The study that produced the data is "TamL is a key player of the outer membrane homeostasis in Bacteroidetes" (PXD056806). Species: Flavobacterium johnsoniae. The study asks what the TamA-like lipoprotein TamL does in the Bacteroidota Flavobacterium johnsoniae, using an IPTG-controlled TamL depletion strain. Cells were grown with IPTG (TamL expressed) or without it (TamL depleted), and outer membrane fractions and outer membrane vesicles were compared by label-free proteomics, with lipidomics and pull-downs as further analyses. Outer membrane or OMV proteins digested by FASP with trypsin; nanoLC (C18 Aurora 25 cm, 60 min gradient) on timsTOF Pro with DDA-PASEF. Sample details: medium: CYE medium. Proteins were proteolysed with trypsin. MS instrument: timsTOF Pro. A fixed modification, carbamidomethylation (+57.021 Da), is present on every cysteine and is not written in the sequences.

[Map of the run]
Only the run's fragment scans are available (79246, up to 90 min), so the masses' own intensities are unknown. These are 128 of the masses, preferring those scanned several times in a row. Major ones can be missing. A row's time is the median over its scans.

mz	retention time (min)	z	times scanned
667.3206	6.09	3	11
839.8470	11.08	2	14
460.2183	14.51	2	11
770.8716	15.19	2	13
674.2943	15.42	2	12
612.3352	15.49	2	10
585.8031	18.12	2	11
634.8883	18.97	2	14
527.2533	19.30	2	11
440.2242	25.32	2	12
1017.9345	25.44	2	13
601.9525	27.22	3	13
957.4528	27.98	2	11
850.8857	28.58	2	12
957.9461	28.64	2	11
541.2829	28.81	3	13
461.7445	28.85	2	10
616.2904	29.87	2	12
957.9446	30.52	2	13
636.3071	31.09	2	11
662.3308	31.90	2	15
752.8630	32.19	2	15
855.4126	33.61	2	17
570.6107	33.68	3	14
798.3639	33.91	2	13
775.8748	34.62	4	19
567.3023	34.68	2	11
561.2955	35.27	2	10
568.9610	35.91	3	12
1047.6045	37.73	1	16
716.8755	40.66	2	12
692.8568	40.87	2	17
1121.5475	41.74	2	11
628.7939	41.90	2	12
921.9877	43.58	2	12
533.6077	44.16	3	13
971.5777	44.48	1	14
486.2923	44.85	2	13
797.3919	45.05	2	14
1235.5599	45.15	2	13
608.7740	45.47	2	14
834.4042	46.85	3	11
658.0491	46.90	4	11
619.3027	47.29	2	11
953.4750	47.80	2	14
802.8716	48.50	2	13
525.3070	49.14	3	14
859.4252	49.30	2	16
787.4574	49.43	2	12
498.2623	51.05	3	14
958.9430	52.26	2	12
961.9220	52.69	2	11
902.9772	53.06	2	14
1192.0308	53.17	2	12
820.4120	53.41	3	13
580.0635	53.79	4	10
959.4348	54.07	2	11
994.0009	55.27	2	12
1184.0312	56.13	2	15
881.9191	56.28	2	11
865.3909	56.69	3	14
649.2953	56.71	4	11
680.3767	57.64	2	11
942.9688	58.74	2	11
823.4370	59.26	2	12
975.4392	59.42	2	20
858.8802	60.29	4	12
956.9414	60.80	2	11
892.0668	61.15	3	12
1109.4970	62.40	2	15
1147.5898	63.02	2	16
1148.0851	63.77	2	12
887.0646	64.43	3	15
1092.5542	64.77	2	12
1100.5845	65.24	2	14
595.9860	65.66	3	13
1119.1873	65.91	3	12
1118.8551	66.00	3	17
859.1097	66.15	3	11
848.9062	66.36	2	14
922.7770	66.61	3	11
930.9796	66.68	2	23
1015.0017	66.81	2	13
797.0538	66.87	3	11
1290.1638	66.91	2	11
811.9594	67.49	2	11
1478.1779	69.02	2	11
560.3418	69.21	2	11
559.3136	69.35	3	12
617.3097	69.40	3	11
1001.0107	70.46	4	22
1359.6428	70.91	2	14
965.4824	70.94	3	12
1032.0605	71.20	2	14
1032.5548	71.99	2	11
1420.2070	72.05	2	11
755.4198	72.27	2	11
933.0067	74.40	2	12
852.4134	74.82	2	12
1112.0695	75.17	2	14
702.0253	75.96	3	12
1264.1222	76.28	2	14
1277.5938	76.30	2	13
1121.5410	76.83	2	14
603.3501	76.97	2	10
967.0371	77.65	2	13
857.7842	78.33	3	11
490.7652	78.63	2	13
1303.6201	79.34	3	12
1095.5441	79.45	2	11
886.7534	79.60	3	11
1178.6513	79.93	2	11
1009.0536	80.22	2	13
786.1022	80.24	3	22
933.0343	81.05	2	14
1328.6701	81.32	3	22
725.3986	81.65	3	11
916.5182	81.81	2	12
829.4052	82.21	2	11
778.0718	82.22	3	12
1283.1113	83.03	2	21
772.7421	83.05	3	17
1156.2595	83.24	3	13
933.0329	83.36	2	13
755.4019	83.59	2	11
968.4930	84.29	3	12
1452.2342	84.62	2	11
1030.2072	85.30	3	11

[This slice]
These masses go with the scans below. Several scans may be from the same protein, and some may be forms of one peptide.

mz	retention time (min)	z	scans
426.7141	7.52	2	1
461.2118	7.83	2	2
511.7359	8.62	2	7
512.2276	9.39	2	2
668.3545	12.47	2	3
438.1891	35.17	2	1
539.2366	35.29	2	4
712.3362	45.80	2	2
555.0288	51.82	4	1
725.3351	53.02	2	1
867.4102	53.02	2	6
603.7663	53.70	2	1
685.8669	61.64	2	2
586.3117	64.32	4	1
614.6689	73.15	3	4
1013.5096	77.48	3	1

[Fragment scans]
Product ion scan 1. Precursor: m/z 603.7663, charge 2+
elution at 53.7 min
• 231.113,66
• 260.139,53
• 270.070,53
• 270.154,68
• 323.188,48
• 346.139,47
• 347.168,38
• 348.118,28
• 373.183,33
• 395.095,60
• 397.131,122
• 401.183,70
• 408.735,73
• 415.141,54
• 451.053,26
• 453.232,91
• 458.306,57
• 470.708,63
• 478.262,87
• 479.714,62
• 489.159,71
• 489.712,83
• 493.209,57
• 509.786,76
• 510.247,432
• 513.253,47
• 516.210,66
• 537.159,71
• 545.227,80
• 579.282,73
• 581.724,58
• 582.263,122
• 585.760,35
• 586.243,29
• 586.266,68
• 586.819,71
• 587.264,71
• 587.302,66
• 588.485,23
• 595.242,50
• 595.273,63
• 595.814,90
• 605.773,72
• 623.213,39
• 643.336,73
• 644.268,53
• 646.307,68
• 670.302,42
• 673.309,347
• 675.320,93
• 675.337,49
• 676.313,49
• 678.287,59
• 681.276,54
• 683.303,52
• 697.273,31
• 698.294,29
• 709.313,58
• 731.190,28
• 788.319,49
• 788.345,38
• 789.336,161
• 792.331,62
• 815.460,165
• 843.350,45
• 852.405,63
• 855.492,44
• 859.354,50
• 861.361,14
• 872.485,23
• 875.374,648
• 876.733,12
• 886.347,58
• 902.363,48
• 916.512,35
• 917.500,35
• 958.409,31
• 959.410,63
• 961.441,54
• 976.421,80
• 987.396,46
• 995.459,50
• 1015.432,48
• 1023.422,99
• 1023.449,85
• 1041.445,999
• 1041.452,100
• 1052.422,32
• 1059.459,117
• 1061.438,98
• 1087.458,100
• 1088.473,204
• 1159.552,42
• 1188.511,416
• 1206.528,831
Best candidate: FT(-18.01)TSDYGMFR
ID confidence: 85%
Competing matches: anything else [15%]
Explained peaks: {"b2": 231.113, "b4-H2O": 401.183, "y3": 453.232, "y8-H2O++": 479.714, "y4": 510.247, "b5-H2O": 516.210, "precursor-NH3++": 595.242, "y5": 673.309, "b6": 697.273, "y6": 788.345, "y7": 875.374, "y8-H2O": 958.409, "y8-NH3": 959.410, "y8": 976.421, "y9-H2O": 1041.445, "y9": 1059.459, "precursor": 1206.528}

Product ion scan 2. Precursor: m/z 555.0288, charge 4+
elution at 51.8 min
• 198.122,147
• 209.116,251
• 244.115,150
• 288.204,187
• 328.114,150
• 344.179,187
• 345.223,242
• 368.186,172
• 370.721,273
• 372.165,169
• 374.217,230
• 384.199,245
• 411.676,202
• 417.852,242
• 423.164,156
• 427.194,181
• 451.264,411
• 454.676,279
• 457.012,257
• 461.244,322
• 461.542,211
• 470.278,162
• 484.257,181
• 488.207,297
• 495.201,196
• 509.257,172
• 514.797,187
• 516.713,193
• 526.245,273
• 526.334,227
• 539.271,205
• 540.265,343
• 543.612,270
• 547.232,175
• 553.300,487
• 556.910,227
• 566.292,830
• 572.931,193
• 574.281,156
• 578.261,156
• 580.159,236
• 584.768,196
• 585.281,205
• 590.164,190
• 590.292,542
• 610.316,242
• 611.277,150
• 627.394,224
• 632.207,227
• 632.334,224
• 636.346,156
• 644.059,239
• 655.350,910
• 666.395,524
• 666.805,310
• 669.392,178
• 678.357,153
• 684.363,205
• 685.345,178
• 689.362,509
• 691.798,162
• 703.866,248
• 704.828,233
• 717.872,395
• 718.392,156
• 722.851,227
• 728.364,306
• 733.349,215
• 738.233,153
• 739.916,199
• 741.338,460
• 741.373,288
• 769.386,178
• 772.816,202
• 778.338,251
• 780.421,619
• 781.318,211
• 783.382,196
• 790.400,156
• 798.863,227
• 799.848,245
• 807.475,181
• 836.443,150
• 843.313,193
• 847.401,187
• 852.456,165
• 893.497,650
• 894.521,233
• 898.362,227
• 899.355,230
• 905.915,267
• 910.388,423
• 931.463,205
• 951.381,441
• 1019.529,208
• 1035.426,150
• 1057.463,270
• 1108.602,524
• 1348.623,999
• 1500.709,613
Best candidate: GGQIKGNITYKFDDNDYLR
ID confidence: 99%
Explained peaks: {"y2": 288.204, "y3": 451.264, "y4": 566.292, "y9-NH3++": 584.768, "b7": 655.350, "b14++": 769.386, "y6-NH3": 778.338, "b9-NH3": 852.456, "y7": 910.388, "y15++": 931.463, "y8": 1057.463, "y10": 1348.623}

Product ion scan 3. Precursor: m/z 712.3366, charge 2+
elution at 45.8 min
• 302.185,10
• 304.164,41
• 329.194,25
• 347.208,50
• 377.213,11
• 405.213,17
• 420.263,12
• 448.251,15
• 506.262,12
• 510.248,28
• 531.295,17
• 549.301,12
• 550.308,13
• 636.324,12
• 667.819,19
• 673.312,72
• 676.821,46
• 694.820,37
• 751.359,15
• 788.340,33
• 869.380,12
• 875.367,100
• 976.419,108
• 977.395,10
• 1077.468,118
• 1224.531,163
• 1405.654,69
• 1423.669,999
Against scan 1, this peptide measures about 217.14 Da heavier. The peaks in common include that scan's y4, y5, y6, y7 and y8. Moved by the same mass: scan 1's b2 to 448.251 (b4 here).
Best candidate: AKFTTSDYGMFR
ID confidence: 99%
Explained peaks: {"b3-H2O": 329.194, "b3": 347.208, "b4": 448.251, "y4": 510.248, "b5-H2O": 531.295, "b5": 549.301, "b6": 636.324, "y11-H2O++": 667.819, "y5": 673.312, "y11++": 676.821, "b7": 751.359, "y6": 788.340, "y7": 875.367, "y8": 976.419, "y9": 1077.468, "y10": 1224.531, "precursor": 1423.669}

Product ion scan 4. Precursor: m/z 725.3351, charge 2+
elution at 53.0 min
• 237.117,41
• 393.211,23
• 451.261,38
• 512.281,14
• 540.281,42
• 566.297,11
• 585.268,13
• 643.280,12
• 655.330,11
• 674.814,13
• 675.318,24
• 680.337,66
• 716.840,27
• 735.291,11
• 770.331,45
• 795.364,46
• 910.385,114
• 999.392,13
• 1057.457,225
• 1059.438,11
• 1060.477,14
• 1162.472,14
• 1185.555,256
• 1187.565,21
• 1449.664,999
Against scan 2, the neutral mass is about 767.43 Da lighter. Shared peaks include that scan's y3, y4, y7 and y8.
Best candidate: TYKFDDNDYLR
ID confidence: 99%
Explained peaks: {"b3": 393.211, "y3": 451.261, "b4": 540.281, "y4": 566.297, "y10++": 674.814, "y5": 680.337, "b6": 770.331, "y6": 795.364, "y7": 910.385, "b8": 999.392, "y8": 1057.457, "b9": 1162.472, "y9": 1185.555, "precursor": 1449.664}

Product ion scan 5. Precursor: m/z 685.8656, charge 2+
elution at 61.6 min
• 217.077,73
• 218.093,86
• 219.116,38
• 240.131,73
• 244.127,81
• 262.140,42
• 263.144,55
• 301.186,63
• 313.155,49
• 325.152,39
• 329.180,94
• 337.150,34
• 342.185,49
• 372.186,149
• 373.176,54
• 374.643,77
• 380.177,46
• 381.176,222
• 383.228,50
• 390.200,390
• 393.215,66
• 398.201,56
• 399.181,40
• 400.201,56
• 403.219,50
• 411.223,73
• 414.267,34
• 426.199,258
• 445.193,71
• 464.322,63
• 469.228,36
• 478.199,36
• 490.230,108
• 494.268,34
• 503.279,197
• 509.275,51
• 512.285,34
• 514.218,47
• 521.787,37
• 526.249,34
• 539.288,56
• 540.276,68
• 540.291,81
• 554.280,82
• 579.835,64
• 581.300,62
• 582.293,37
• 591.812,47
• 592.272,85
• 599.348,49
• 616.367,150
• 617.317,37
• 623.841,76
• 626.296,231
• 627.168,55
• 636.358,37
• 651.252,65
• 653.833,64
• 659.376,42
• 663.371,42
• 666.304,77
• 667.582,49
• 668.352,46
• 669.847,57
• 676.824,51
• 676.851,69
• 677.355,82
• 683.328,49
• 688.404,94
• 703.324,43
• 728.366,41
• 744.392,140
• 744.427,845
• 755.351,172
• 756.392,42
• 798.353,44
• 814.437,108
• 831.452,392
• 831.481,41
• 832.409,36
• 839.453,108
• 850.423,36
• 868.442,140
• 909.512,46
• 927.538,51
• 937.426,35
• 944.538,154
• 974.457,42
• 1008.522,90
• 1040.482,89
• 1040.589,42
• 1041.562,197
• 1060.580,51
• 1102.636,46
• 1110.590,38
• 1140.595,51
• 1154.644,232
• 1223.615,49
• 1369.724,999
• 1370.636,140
Best candidate: TDLN(-17.03)LSGALIQDK
ID confidence: 75%
Competing matches: anything else [25%]
Explained peaks: {"y2-H2O": 244.127, "y2": 262.140, "internal LSGA": 329.180, "y3-H2O": 372.186, "y3-NH3": 373.176, "y3": 390.200, "internal LN(-17.03)LS": 411.223, "y4": 503.279, "y10-H2O++": 512.285, "b5": 540.276, "y5-NH3": 599.348, "y5": 616.367, "b7-H2O": 666.304, "precursor-H2O++": 676.851, "precursor-NH3++": 677.355, "y7": 744.427, "b8": 755.351, "y8-NH3": 814.437, "y8": 831.452, "b9-H2O": 850.423, "b9": 868.442, "y9": 944.538, "y10": 1041.562, "y11": 1154.644}

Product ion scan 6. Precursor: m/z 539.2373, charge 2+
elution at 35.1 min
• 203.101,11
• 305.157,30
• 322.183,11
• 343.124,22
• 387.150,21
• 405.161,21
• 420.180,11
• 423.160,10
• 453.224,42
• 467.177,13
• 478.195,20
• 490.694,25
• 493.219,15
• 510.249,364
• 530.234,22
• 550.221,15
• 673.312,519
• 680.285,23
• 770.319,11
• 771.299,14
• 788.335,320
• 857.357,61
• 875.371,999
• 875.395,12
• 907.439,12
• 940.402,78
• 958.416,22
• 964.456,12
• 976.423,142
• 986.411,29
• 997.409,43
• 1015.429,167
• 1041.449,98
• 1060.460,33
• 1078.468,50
Compared with scan 3, this peptide measures about 346.20 Da lighter. Recurring here: scan 3's y4, y5, y6, y7 and y8. Shifted by that mass: scan 3's b5 to 203.101 (b2 here), b7 to 405.161 (b4 here).
Best candidate: TTSDYGMFR
ID confidence: 99%
Explained peaks: {"b2": 203.101, "y2-NH3": 305.157, "y2": 322.183, "b4-H2O": 387.150, "b4": 405.161, "y3": 453.224, "internal TSDY": 467.177, "y4-NH3": 493.219, "y4": 510.249, "precursor-H2O++": 530.234, "b5-H2O": 550.221, "y5": 673.312, "y6-H2O": 770.319, "y6-NH3": 771.299, "y6": 788.335, "y7-H2O": 857.357, "y7": 875.371, "y8-H2O": 958.416, "y8": 976.423}

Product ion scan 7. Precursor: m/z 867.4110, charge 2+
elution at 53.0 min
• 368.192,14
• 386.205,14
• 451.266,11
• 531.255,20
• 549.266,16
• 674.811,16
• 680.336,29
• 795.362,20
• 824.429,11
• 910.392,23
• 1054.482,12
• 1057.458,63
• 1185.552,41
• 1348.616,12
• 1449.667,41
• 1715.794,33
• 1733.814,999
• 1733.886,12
Relative to scan 4, this peptide measures about 284.15 Da heavier. Shared peaks include scan 4's y3, y5, y6, y7, y8, y9 and y10++. Moved by the same mass: that scan's b4 to 824.429 (b7 here), b6 to 1054.482 (b9 here).
Best candidate: GNITYKFDDNDYLR
ID confidence: 99%
Explained peaks: {"b4-H2O": 368.192, "b4": 386.205, "y3": 451.266, "b5-H2O": 531.255, "b5": 549.266, "y10++": 674.811, "y5": 680.336, "y6": 795.362, "b7": 824.429, "y7": 910.392, "b9": 1054.482, "y8": 1057.458, "y9": 1185.552, "y10": 1348.616, "y11": 1449.667, "precursor": 1733.814}

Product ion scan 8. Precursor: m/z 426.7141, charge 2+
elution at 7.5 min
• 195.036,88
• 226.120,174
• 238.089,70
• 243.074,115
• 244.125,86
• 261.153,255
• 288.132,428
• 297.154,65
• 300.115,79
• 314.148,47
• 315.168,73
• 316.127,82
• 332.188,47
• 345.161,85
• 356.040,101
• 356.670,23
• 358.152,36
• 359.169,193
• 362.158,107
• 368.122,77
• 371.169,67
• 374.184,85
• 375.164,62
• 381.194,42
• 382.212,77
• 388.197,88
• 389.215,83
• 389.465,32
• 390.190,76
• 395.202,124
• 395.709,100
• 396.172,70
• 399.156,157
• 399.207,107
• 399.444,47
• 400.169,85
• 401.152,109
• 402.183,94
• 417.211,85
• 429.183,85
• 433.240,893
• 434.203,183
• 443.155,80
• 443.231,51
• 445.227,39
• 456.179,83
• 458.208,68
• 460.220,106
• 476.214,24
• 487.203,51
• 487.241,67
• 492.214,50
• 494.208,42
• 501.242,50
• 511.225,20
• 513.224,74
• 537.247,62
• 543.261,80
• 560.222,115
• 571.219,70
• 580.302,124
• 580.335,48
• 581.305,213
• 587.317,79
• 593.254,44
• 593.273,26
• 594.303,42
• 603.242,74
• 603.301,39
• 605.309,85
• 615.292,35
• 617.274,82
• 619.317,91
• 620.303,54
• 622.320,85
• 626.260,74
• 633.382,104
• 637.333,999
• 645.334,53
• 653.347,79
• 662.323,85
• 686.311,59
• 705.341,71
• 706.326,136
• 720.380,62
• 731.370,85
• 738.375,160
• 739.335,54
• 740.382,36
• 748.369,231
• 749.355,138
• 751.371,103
Best candidate: NTGFTANK
ID confidence: 99%
Explained peaks: {"y2-NH3": 244.125, "y2": 261.153, "y3-NH3": 315.168, "y3": 332.188, "b4-H2O": 402.183, "y4": 433.240, "internal FTAN": 434.203, "y5": 580.302, "y6-H2O": 619.317, "y6-NH3": 620.303, "y6": 637.333, "b7": 706.326, "y7-H2O": 720.380, "y7": 738.375}

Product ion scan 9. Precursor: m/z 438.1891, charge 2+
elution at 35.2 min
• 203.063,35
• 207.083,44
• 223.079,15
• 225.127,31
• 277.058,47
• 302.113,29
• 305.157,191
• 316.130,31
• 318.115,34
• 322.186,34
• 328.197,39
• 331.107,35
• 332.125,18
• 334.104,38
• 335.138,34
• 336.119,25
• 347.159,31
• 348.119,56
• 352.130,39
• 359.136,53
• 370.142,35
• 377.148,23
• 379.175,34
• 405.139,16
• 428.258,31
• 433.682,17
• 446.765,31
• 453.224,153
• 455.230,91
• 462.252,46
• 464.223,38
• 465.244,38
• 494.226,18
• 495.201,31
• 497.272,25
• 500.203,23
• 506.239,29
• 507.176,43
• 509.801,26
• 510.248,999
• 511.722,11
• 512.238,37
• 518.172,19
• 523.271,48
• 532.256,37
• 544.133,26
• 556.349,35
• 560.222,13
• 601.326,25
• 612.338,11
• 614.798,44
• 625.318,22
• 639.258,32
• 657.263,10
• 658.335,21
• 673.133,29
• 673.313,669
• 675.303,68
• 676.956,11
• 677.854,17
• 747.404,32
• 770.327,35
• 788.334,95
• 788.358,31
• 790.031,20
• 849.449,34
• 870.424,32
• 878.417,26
Compared with scan 6, the neutral mass is about 202.10 Da lighter. The peaks in common include scan 6's y2, y3, y4, y5 and y6. Moved by the same mass: that scan's b4 to 203.063 (b2 here).
Best candidate: SDYGMFR
ID confidence: 99%
Explained peaks: {"b2": 203.063, "y2-NH3": 305.157, "y2": 322.186, "internal DYG": 336.119, "b3-H2O": 348.119, "internal YGM": 352.130, "b4-H2O": 405.139, "y3": 453.224, "y4": 510.248, "y5": 673.313, "y6-H2O": 770.327, "y6": 788.334}

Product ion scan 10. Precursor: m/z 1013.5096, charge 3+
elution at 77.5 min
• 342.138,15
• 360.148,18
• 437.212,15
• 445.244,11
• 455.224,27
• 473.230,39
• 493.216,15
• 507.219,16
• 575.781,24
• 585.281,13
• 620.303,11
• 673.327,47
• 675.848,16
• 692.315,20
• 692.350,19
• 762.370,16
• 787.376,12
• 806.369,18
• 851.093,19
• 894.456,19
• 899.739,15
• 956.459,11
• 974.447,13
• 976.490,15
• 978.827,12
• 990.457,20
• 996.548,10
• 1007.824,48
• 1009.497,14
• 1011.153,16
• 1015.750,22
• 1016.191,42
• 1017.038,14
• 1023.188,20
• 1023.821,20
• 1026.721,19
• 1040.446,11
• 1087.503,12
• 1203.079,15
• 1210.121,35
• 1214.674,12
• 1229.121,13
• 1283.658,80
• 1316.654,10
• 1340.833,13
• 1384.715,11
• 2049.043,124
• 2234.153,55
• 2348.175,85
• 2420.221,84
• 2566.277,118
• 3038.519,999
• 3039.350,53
Best candidate: GGSASIFANNAPGGIINFISKTGQNDFQGR
ID confidence: 90%
Explained peaks: {"b5-H2O": 342.138, "b5": 360.148, "b6-H2O": 455.224, "b6": 473.230, "y10++": 575.781, "b7": 620.303, "b8-H2O": 673.327, "y12++": 675.848, "b9-H2O": 787.376, "y18++": 976.490, "b11": 990.457, "precursor-NH3+++": 1007.824, "b12": 1087.503, "y23++": 1210.121, "y24++": 1283.658, "y19": 2049.043, "y21": 2234.153, "y22": 2348.175, "y24": 2566.277}

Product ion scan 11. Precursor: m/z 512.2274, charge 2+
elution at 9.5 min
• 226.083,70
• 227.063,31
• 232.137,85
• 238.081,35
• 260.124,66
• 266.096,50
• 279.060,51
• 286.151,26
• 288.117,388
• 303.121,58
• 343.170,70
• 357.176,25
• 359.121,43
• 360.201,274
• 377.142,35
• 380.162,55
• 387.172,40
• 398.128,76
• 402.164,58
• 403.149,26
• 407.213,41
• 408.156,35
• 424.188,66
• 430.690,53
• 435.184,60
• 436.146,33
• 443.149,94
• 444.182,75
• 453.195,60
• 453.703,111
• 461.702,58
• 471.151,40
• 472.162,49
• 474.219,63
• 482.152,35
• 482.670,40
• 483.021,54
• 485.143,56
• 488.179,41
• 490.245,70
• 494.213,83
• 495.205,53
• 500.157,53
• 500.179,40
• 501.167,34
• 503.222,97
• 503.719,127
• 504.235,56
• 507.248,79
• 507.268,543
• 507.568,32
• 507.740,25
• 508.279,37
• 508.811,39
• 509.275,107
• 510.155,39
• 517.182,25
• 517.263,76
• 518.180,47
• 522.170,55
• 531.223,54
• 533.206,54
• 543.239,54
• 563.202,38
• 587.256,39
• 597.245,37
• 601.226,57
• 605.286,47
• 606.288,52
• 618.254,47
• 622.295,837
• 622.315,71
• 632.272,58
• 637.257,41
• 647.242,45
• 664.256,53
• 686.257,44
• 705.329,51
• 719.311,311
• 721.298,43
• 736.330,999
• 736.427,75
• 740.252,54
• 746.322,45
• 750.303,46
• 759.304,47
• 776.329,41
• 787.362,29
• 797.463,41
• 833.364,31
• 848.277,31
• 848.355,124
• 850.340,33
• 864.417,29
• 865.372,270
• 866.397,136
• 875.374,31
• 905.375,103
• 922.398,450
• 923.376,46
Best candidate: TGQ(+0.98)NDFQGR
ID confidence: 99%
Explained peaks: {"y2": 232.137, "a3": 260.124, "b3": 288.117, "y3-NH3": 343.170, "internal Q(+0.98)ND": 359.121, "y3": 360.201, "internal NDF": 377.142, "b4": 402.164, "y7-H2O++": 424.188, "y8-NH3++": 453.195, "y8++": 461.702, "y4-NH3": 490.245, "b5-NH3": 500.157, "precursor-H2O++": 503.222, "precursor-NH3++": 503.719, "y4": 507.268, "b5": 517.182, "y5": 622.295, "b6-NH3": 647.242, "b6": 664.256, "y6-NH3": 719.311, "y6": 736.330, "y7-NH3": 848.355, "y7": 865.372, "y8-NH3": 905.375, "y8": 922.398}

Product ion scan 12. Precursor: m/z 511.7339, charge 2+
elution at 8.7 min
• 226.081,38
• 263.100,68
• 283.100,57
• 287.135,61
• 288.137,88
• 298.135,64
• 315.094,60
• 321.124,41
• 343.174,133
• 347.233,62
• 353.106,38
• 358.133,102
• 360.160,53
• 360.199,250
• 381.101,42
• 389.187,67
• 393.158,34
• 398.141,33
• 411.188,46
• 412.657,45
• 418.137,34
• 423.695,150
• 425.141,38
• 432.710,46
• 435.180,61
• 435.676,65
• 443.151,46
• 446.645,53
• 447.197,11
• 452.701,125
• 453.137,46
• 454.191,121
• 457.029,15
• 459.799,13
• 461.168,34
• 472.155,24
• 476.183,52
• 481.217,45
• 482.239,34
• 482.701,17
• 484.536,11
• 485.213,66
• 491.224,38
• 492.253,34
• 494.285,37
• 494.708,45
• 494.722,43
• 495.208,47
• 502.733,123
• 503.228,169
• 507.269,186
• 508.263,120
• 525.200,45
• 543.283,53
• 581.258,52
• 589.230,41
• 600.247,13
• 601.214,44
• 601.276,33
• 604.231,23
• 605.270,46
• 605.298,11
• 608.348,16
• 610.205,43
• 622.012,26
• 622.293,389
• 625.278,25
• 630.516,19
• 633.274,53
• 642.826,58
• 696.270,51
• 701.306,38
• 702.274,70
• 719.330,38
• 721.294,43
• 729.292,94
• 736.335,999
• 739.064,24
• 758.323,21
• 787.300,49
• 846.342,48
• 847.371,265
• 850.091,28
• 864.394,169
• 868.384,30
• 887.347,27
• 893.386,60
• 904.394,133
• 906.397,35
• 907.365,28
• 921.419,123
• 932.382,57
Compared with scan 11, the neutral mass is about 0.99 Da lighter. Shared peaks include scan 11's y3, y4, y5 and y6. Moved by the same mass: scan 11's b3 to 287.135, y7 to 864.394, y8 to 921.419.
Best candidate: TGQNDFQGR
ID confidence: 99%
Explained peaks: {"internal DF": 263.100, "b3": 287.135, "y3-NH3": 343.174, "internal QND": 358.133, "y6-NH3++": 360.160, "y3": 360.199, "y7-H2O++": 423.695, "y8-NH3++": 452.701, "precursor-H2O++": 502.733, "precursor-NH3++": 503.228, "y4": 507.269, "y5-NH3": 605.270, "y5": 622.293, "y6": 736.335, "y7-NH3": 847.371, "y7": 864.394, "y8-NH3": 904.394, "y8": 921.419}

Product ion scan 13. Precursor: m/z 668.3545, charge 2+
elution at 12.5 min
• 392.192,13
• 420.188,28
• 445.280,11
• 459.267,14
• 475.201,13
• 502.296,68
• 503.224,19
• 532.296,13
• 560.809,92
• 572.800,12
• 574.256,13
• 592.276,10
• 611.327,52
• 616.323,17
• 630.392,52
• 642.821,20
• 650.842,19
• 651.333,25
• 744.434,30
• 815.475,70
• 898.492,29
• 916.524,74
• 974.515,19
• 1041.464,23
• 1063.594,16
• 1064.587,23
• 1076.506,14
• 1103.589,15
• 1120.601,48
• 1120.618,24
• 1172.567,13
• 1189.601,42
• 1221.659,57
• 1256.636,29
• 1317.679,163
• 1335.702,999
Against scan 8, the neutral mass is about 483.28 Da heavier. Shifted by that mass: that scan's b7 to 1189.601 (b12 here), y2 to 744.434 (y7 here), y3 to 815.475 (y8 here), y4 to 916.524 (y9 here), y5 to 1063.594 (y10 here).
Best candidate: NTGFTANKGGQIK
ID confidence: 99%
Explained peaks: {"a4": 392.192, "b4": 420.188, "y4": 445.280, "y5": 502.296, "b5-H2O": 503.224, "y10++": 532.296, "y11++": 560.809, "b6-H2O": 574.256, "b6": 592.276, "y12++": 611.327, "y6": 630.392, "y7": 744.434, "y8": 815.475, "y9": 916.524, "y10": 1063.594, "b11": 1076.506, "y11-NH3": 1103.589, "y11": 1120.618, "b12-NH3": 1172.567, "b12": 1189.601, "y12": 1221.659, "precursor": 1335.702}

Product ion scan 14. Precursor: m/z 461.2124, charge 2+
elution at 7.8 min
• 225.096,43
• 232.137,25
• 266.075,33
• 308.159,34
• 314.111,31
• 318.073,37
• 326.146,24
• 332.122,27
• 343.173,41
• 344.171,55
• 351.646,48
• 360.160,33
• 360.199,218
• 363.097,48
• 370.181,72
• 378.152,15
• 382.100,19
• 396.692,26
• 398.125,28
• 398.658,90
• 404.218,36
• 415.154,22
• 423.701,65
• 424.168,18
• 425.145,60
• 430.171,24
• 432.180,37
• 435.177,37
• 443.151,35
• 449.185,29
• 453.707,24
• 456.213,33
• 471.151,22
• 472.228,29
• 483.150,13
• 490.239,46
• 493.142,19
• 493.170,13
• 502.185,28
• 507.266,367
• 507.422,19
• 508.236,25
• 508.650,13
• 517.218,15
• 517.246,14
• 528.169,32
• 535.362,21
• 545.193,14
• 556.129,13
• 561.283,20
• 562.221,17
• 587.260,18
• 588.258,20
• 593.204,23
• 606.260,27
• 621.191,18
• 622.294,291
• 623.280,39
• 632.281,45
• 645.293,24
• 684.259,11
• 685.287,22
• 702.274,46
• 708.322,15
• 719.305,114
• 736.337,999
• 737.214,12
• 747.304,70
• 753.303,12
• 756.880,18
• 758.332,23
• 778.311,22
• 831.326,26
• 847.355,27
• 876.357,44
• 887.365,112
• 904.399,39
Compared with scan 12, the neutral mass is about 101.04 Da lighter. Recurring here: scan 12's y3, y4, y5 and y6.
Best candidate: GQNDFQGR
ID confidence: 99%
Explained peaks: {"y2": 232.137, "y3-NH3": 343.173, "y6-NH3++": 360.160, "y3": 360.199, "b4-NH3": 398.125, "b4": 415.154, "y7-H2O++": 423.701, "y4-NH3": 490.239, "y4": 507.266, "b5-NH3": 545.193, "b5": 562.221, "y5": 622.294, "y6-NH3": 719.305, "y6": 736.337, "b7": 747.304, "y7-NH3": 847.355}

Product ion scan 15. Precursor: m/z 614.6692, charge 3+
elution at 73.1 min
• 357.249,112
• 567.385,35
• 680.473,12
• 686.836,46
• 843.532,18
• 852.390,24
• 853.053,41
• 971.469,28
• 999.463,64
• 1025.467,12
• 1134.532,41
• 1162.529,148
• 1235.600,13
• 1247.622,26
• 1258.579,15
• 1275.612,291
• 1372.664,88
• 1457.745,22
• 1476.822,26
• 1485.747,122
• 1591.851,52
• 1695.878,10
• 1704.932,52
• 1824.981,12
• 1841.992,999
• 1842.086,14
Best candidate: HLDDRNTFYLPIPLK
ID confidence: 99%
Explained peaks: {"y3": 357.249, "y5": 567.385, "y6": 680.473, "b11++": 686.836, "y7": 843.532, "b7": 852.390, "a8": 971.469, "b8": 999.463, "a9": 1134.532, "b9": 1162.529, "a10": 1247.622, "b10-NH3": 1258.579, "b10": 1275.612, "b11": 1372.664, "a12": 1457.745, "y12": 1476.822, "b12": 1485.747, "y13": 1591.851, "b14": 1695.878, "y14": 1704.932, "precursor": 1841.992}

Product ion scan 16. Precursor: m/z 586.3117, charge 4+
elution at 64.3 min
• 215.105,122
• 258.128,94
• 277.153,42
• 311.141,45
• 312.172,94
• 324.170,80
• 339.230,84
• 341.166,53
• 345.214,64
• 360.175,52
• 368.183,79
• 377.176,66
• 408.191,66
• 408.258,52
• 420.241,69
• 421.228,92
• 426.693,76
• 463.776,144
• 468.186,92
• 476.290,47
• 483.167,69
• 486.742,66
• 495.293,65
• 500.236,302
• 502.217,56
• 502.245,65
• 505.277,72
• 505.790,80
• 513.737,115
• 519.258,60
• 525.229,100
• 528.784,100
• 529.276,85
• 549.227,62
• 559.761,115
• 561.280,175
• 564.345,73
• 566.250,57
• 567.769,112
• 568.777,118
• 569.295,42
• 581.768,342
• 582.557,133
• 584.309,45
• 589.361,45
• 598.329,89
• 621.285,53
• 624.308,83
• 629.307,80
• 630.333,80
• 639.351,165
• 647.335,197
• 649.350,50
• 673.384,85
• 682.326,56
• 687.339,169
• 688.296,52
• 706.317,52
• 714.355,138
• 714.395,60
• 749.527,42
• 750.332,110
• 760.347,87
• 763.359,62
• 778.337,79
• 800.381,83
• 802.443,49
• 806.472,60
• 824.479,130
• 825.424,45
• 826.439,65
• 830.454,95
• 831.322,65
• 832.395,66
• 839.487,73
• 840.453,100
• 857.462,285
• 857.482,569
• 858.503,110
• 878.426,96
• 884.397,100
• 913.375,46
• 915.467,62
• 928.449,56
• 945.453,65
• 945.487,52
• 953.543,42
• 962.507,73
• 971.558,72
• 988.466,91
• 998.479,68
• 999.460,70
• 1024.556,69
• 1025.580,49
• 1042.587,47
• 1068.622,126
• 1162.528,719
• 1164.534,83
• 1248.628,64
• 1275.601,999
Compared with scan 15, the neutral mass is about 500.23 Da heavier. Recurring here: that scan's b8, b9 and b10. Shifted by that mass: scan 15's y3 to 857.482 (y8 here).
Best candidate: HLDDRNTFYLPIPLKSNNGK
ID confidence: 90%
Explained peaks: {"y8-H2O++": 420.241, "b8++": 500.236, "y5-NH3": 502.217, "y5": 519.258, "b9++": 581.768, "b10-H2O++": 629.307, "y6": 647.335, "y8-H2O": 839.487, "y8-NH3": 840.453, "y8": 857.482, "y9-NH3": 953.543, "b8": 999.460, "b9": 1162.528, "b10": 1275.601}

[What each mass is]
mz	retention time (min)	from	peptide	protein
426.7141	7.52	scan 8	NTGFTANK	Outer membrane receptor proteins, mostly Fe transport (A0A1M5H4G5)
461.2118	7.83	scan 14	GQNDFQGR	Outer membrane receptor proteins, mostly Fe transport (A0A1M5H4G5)
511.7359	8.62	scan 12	TGQNDFQGR	Outer membrane receptor proteins, mostly Fe transport (A0A1M5H4G5)
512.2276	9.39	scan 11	TGQ(+0.98)NDFQGR	Outer membrane receptor proteins, mostly Fe transport (A0A1M5H4G5)
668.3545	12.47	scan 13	NTGFTANKGGQIK	Outer membrane receptor proteins, mostly Fe transport (A0A1M5H4G5)
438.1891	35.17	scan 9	SDYGMFR	Outer membrane receptor proteins, mostly Fe transport (A0A1M5H4G5)
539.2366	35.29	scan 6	TTSDYGMFR	Outer membrane receptor proteins, mostly Fe transport (A0A1M5H4G5)
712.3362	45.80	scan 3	AKFTTSDYGMFR	Outer membrane receptor proteins, mostly Fe transport (A0A1M5H4G5)
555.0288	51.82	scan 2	GGQIKGNITYKFDDNDYLR	Outer membrane receptor proteins, mostly Fe transport (A0A1M5H4G5)
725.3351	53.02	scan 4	TYKFDDNDYLR	Outer membrane receptor proteins, mostly Fe transport (A0A1M5H4G5)
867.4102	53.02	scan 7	GNITYKFDDNDYLR	Outer membrane receptor proteins, mostly Fe transport (A0A1M5H4G5)
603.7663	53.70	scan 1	FT(-18.01)TSDYGMFR	Outer membrane receptor proteins, mostly Fe transport (A0A1M5H4G5)
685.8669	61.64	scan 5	TDLN(-17.03)LSGALIQDK (uncertain)	Outer membrane receptor proteins, mostly Fe transport (A0A1M5H4G5), if the peptide is right
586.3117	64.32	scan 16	HLDDRNTFYLPIPLKSNNGK	Outer membrane receptor proteins, mostly Fe transport (A0A1M5H4G5)
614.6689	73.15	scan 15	HLDDRNTFYLPIPLK	Outer membrane receptor proteins, mostly Fe transport (A0A1M5H4G5)
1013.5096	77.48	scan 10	GGSASIFANNAPGGIINFISKTGQNDFQGR	Outer membrane receptor proteins, mostly Fe transport (A0A1M5H4G5)

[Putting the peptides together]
- Scans 1, 2, 3, 4, 6, 7, 8, 9, 10, 11, 12, 13, 14, 15 and 16: 14 peptides of Outer membrane receptor proteins, mostly Fe transport (SAMN05444388_101690, A0A1M5H4G5). These scans cover residues 225-266, 296-322 and 327-346 of its 879 residues. Scan 5 may belong here too.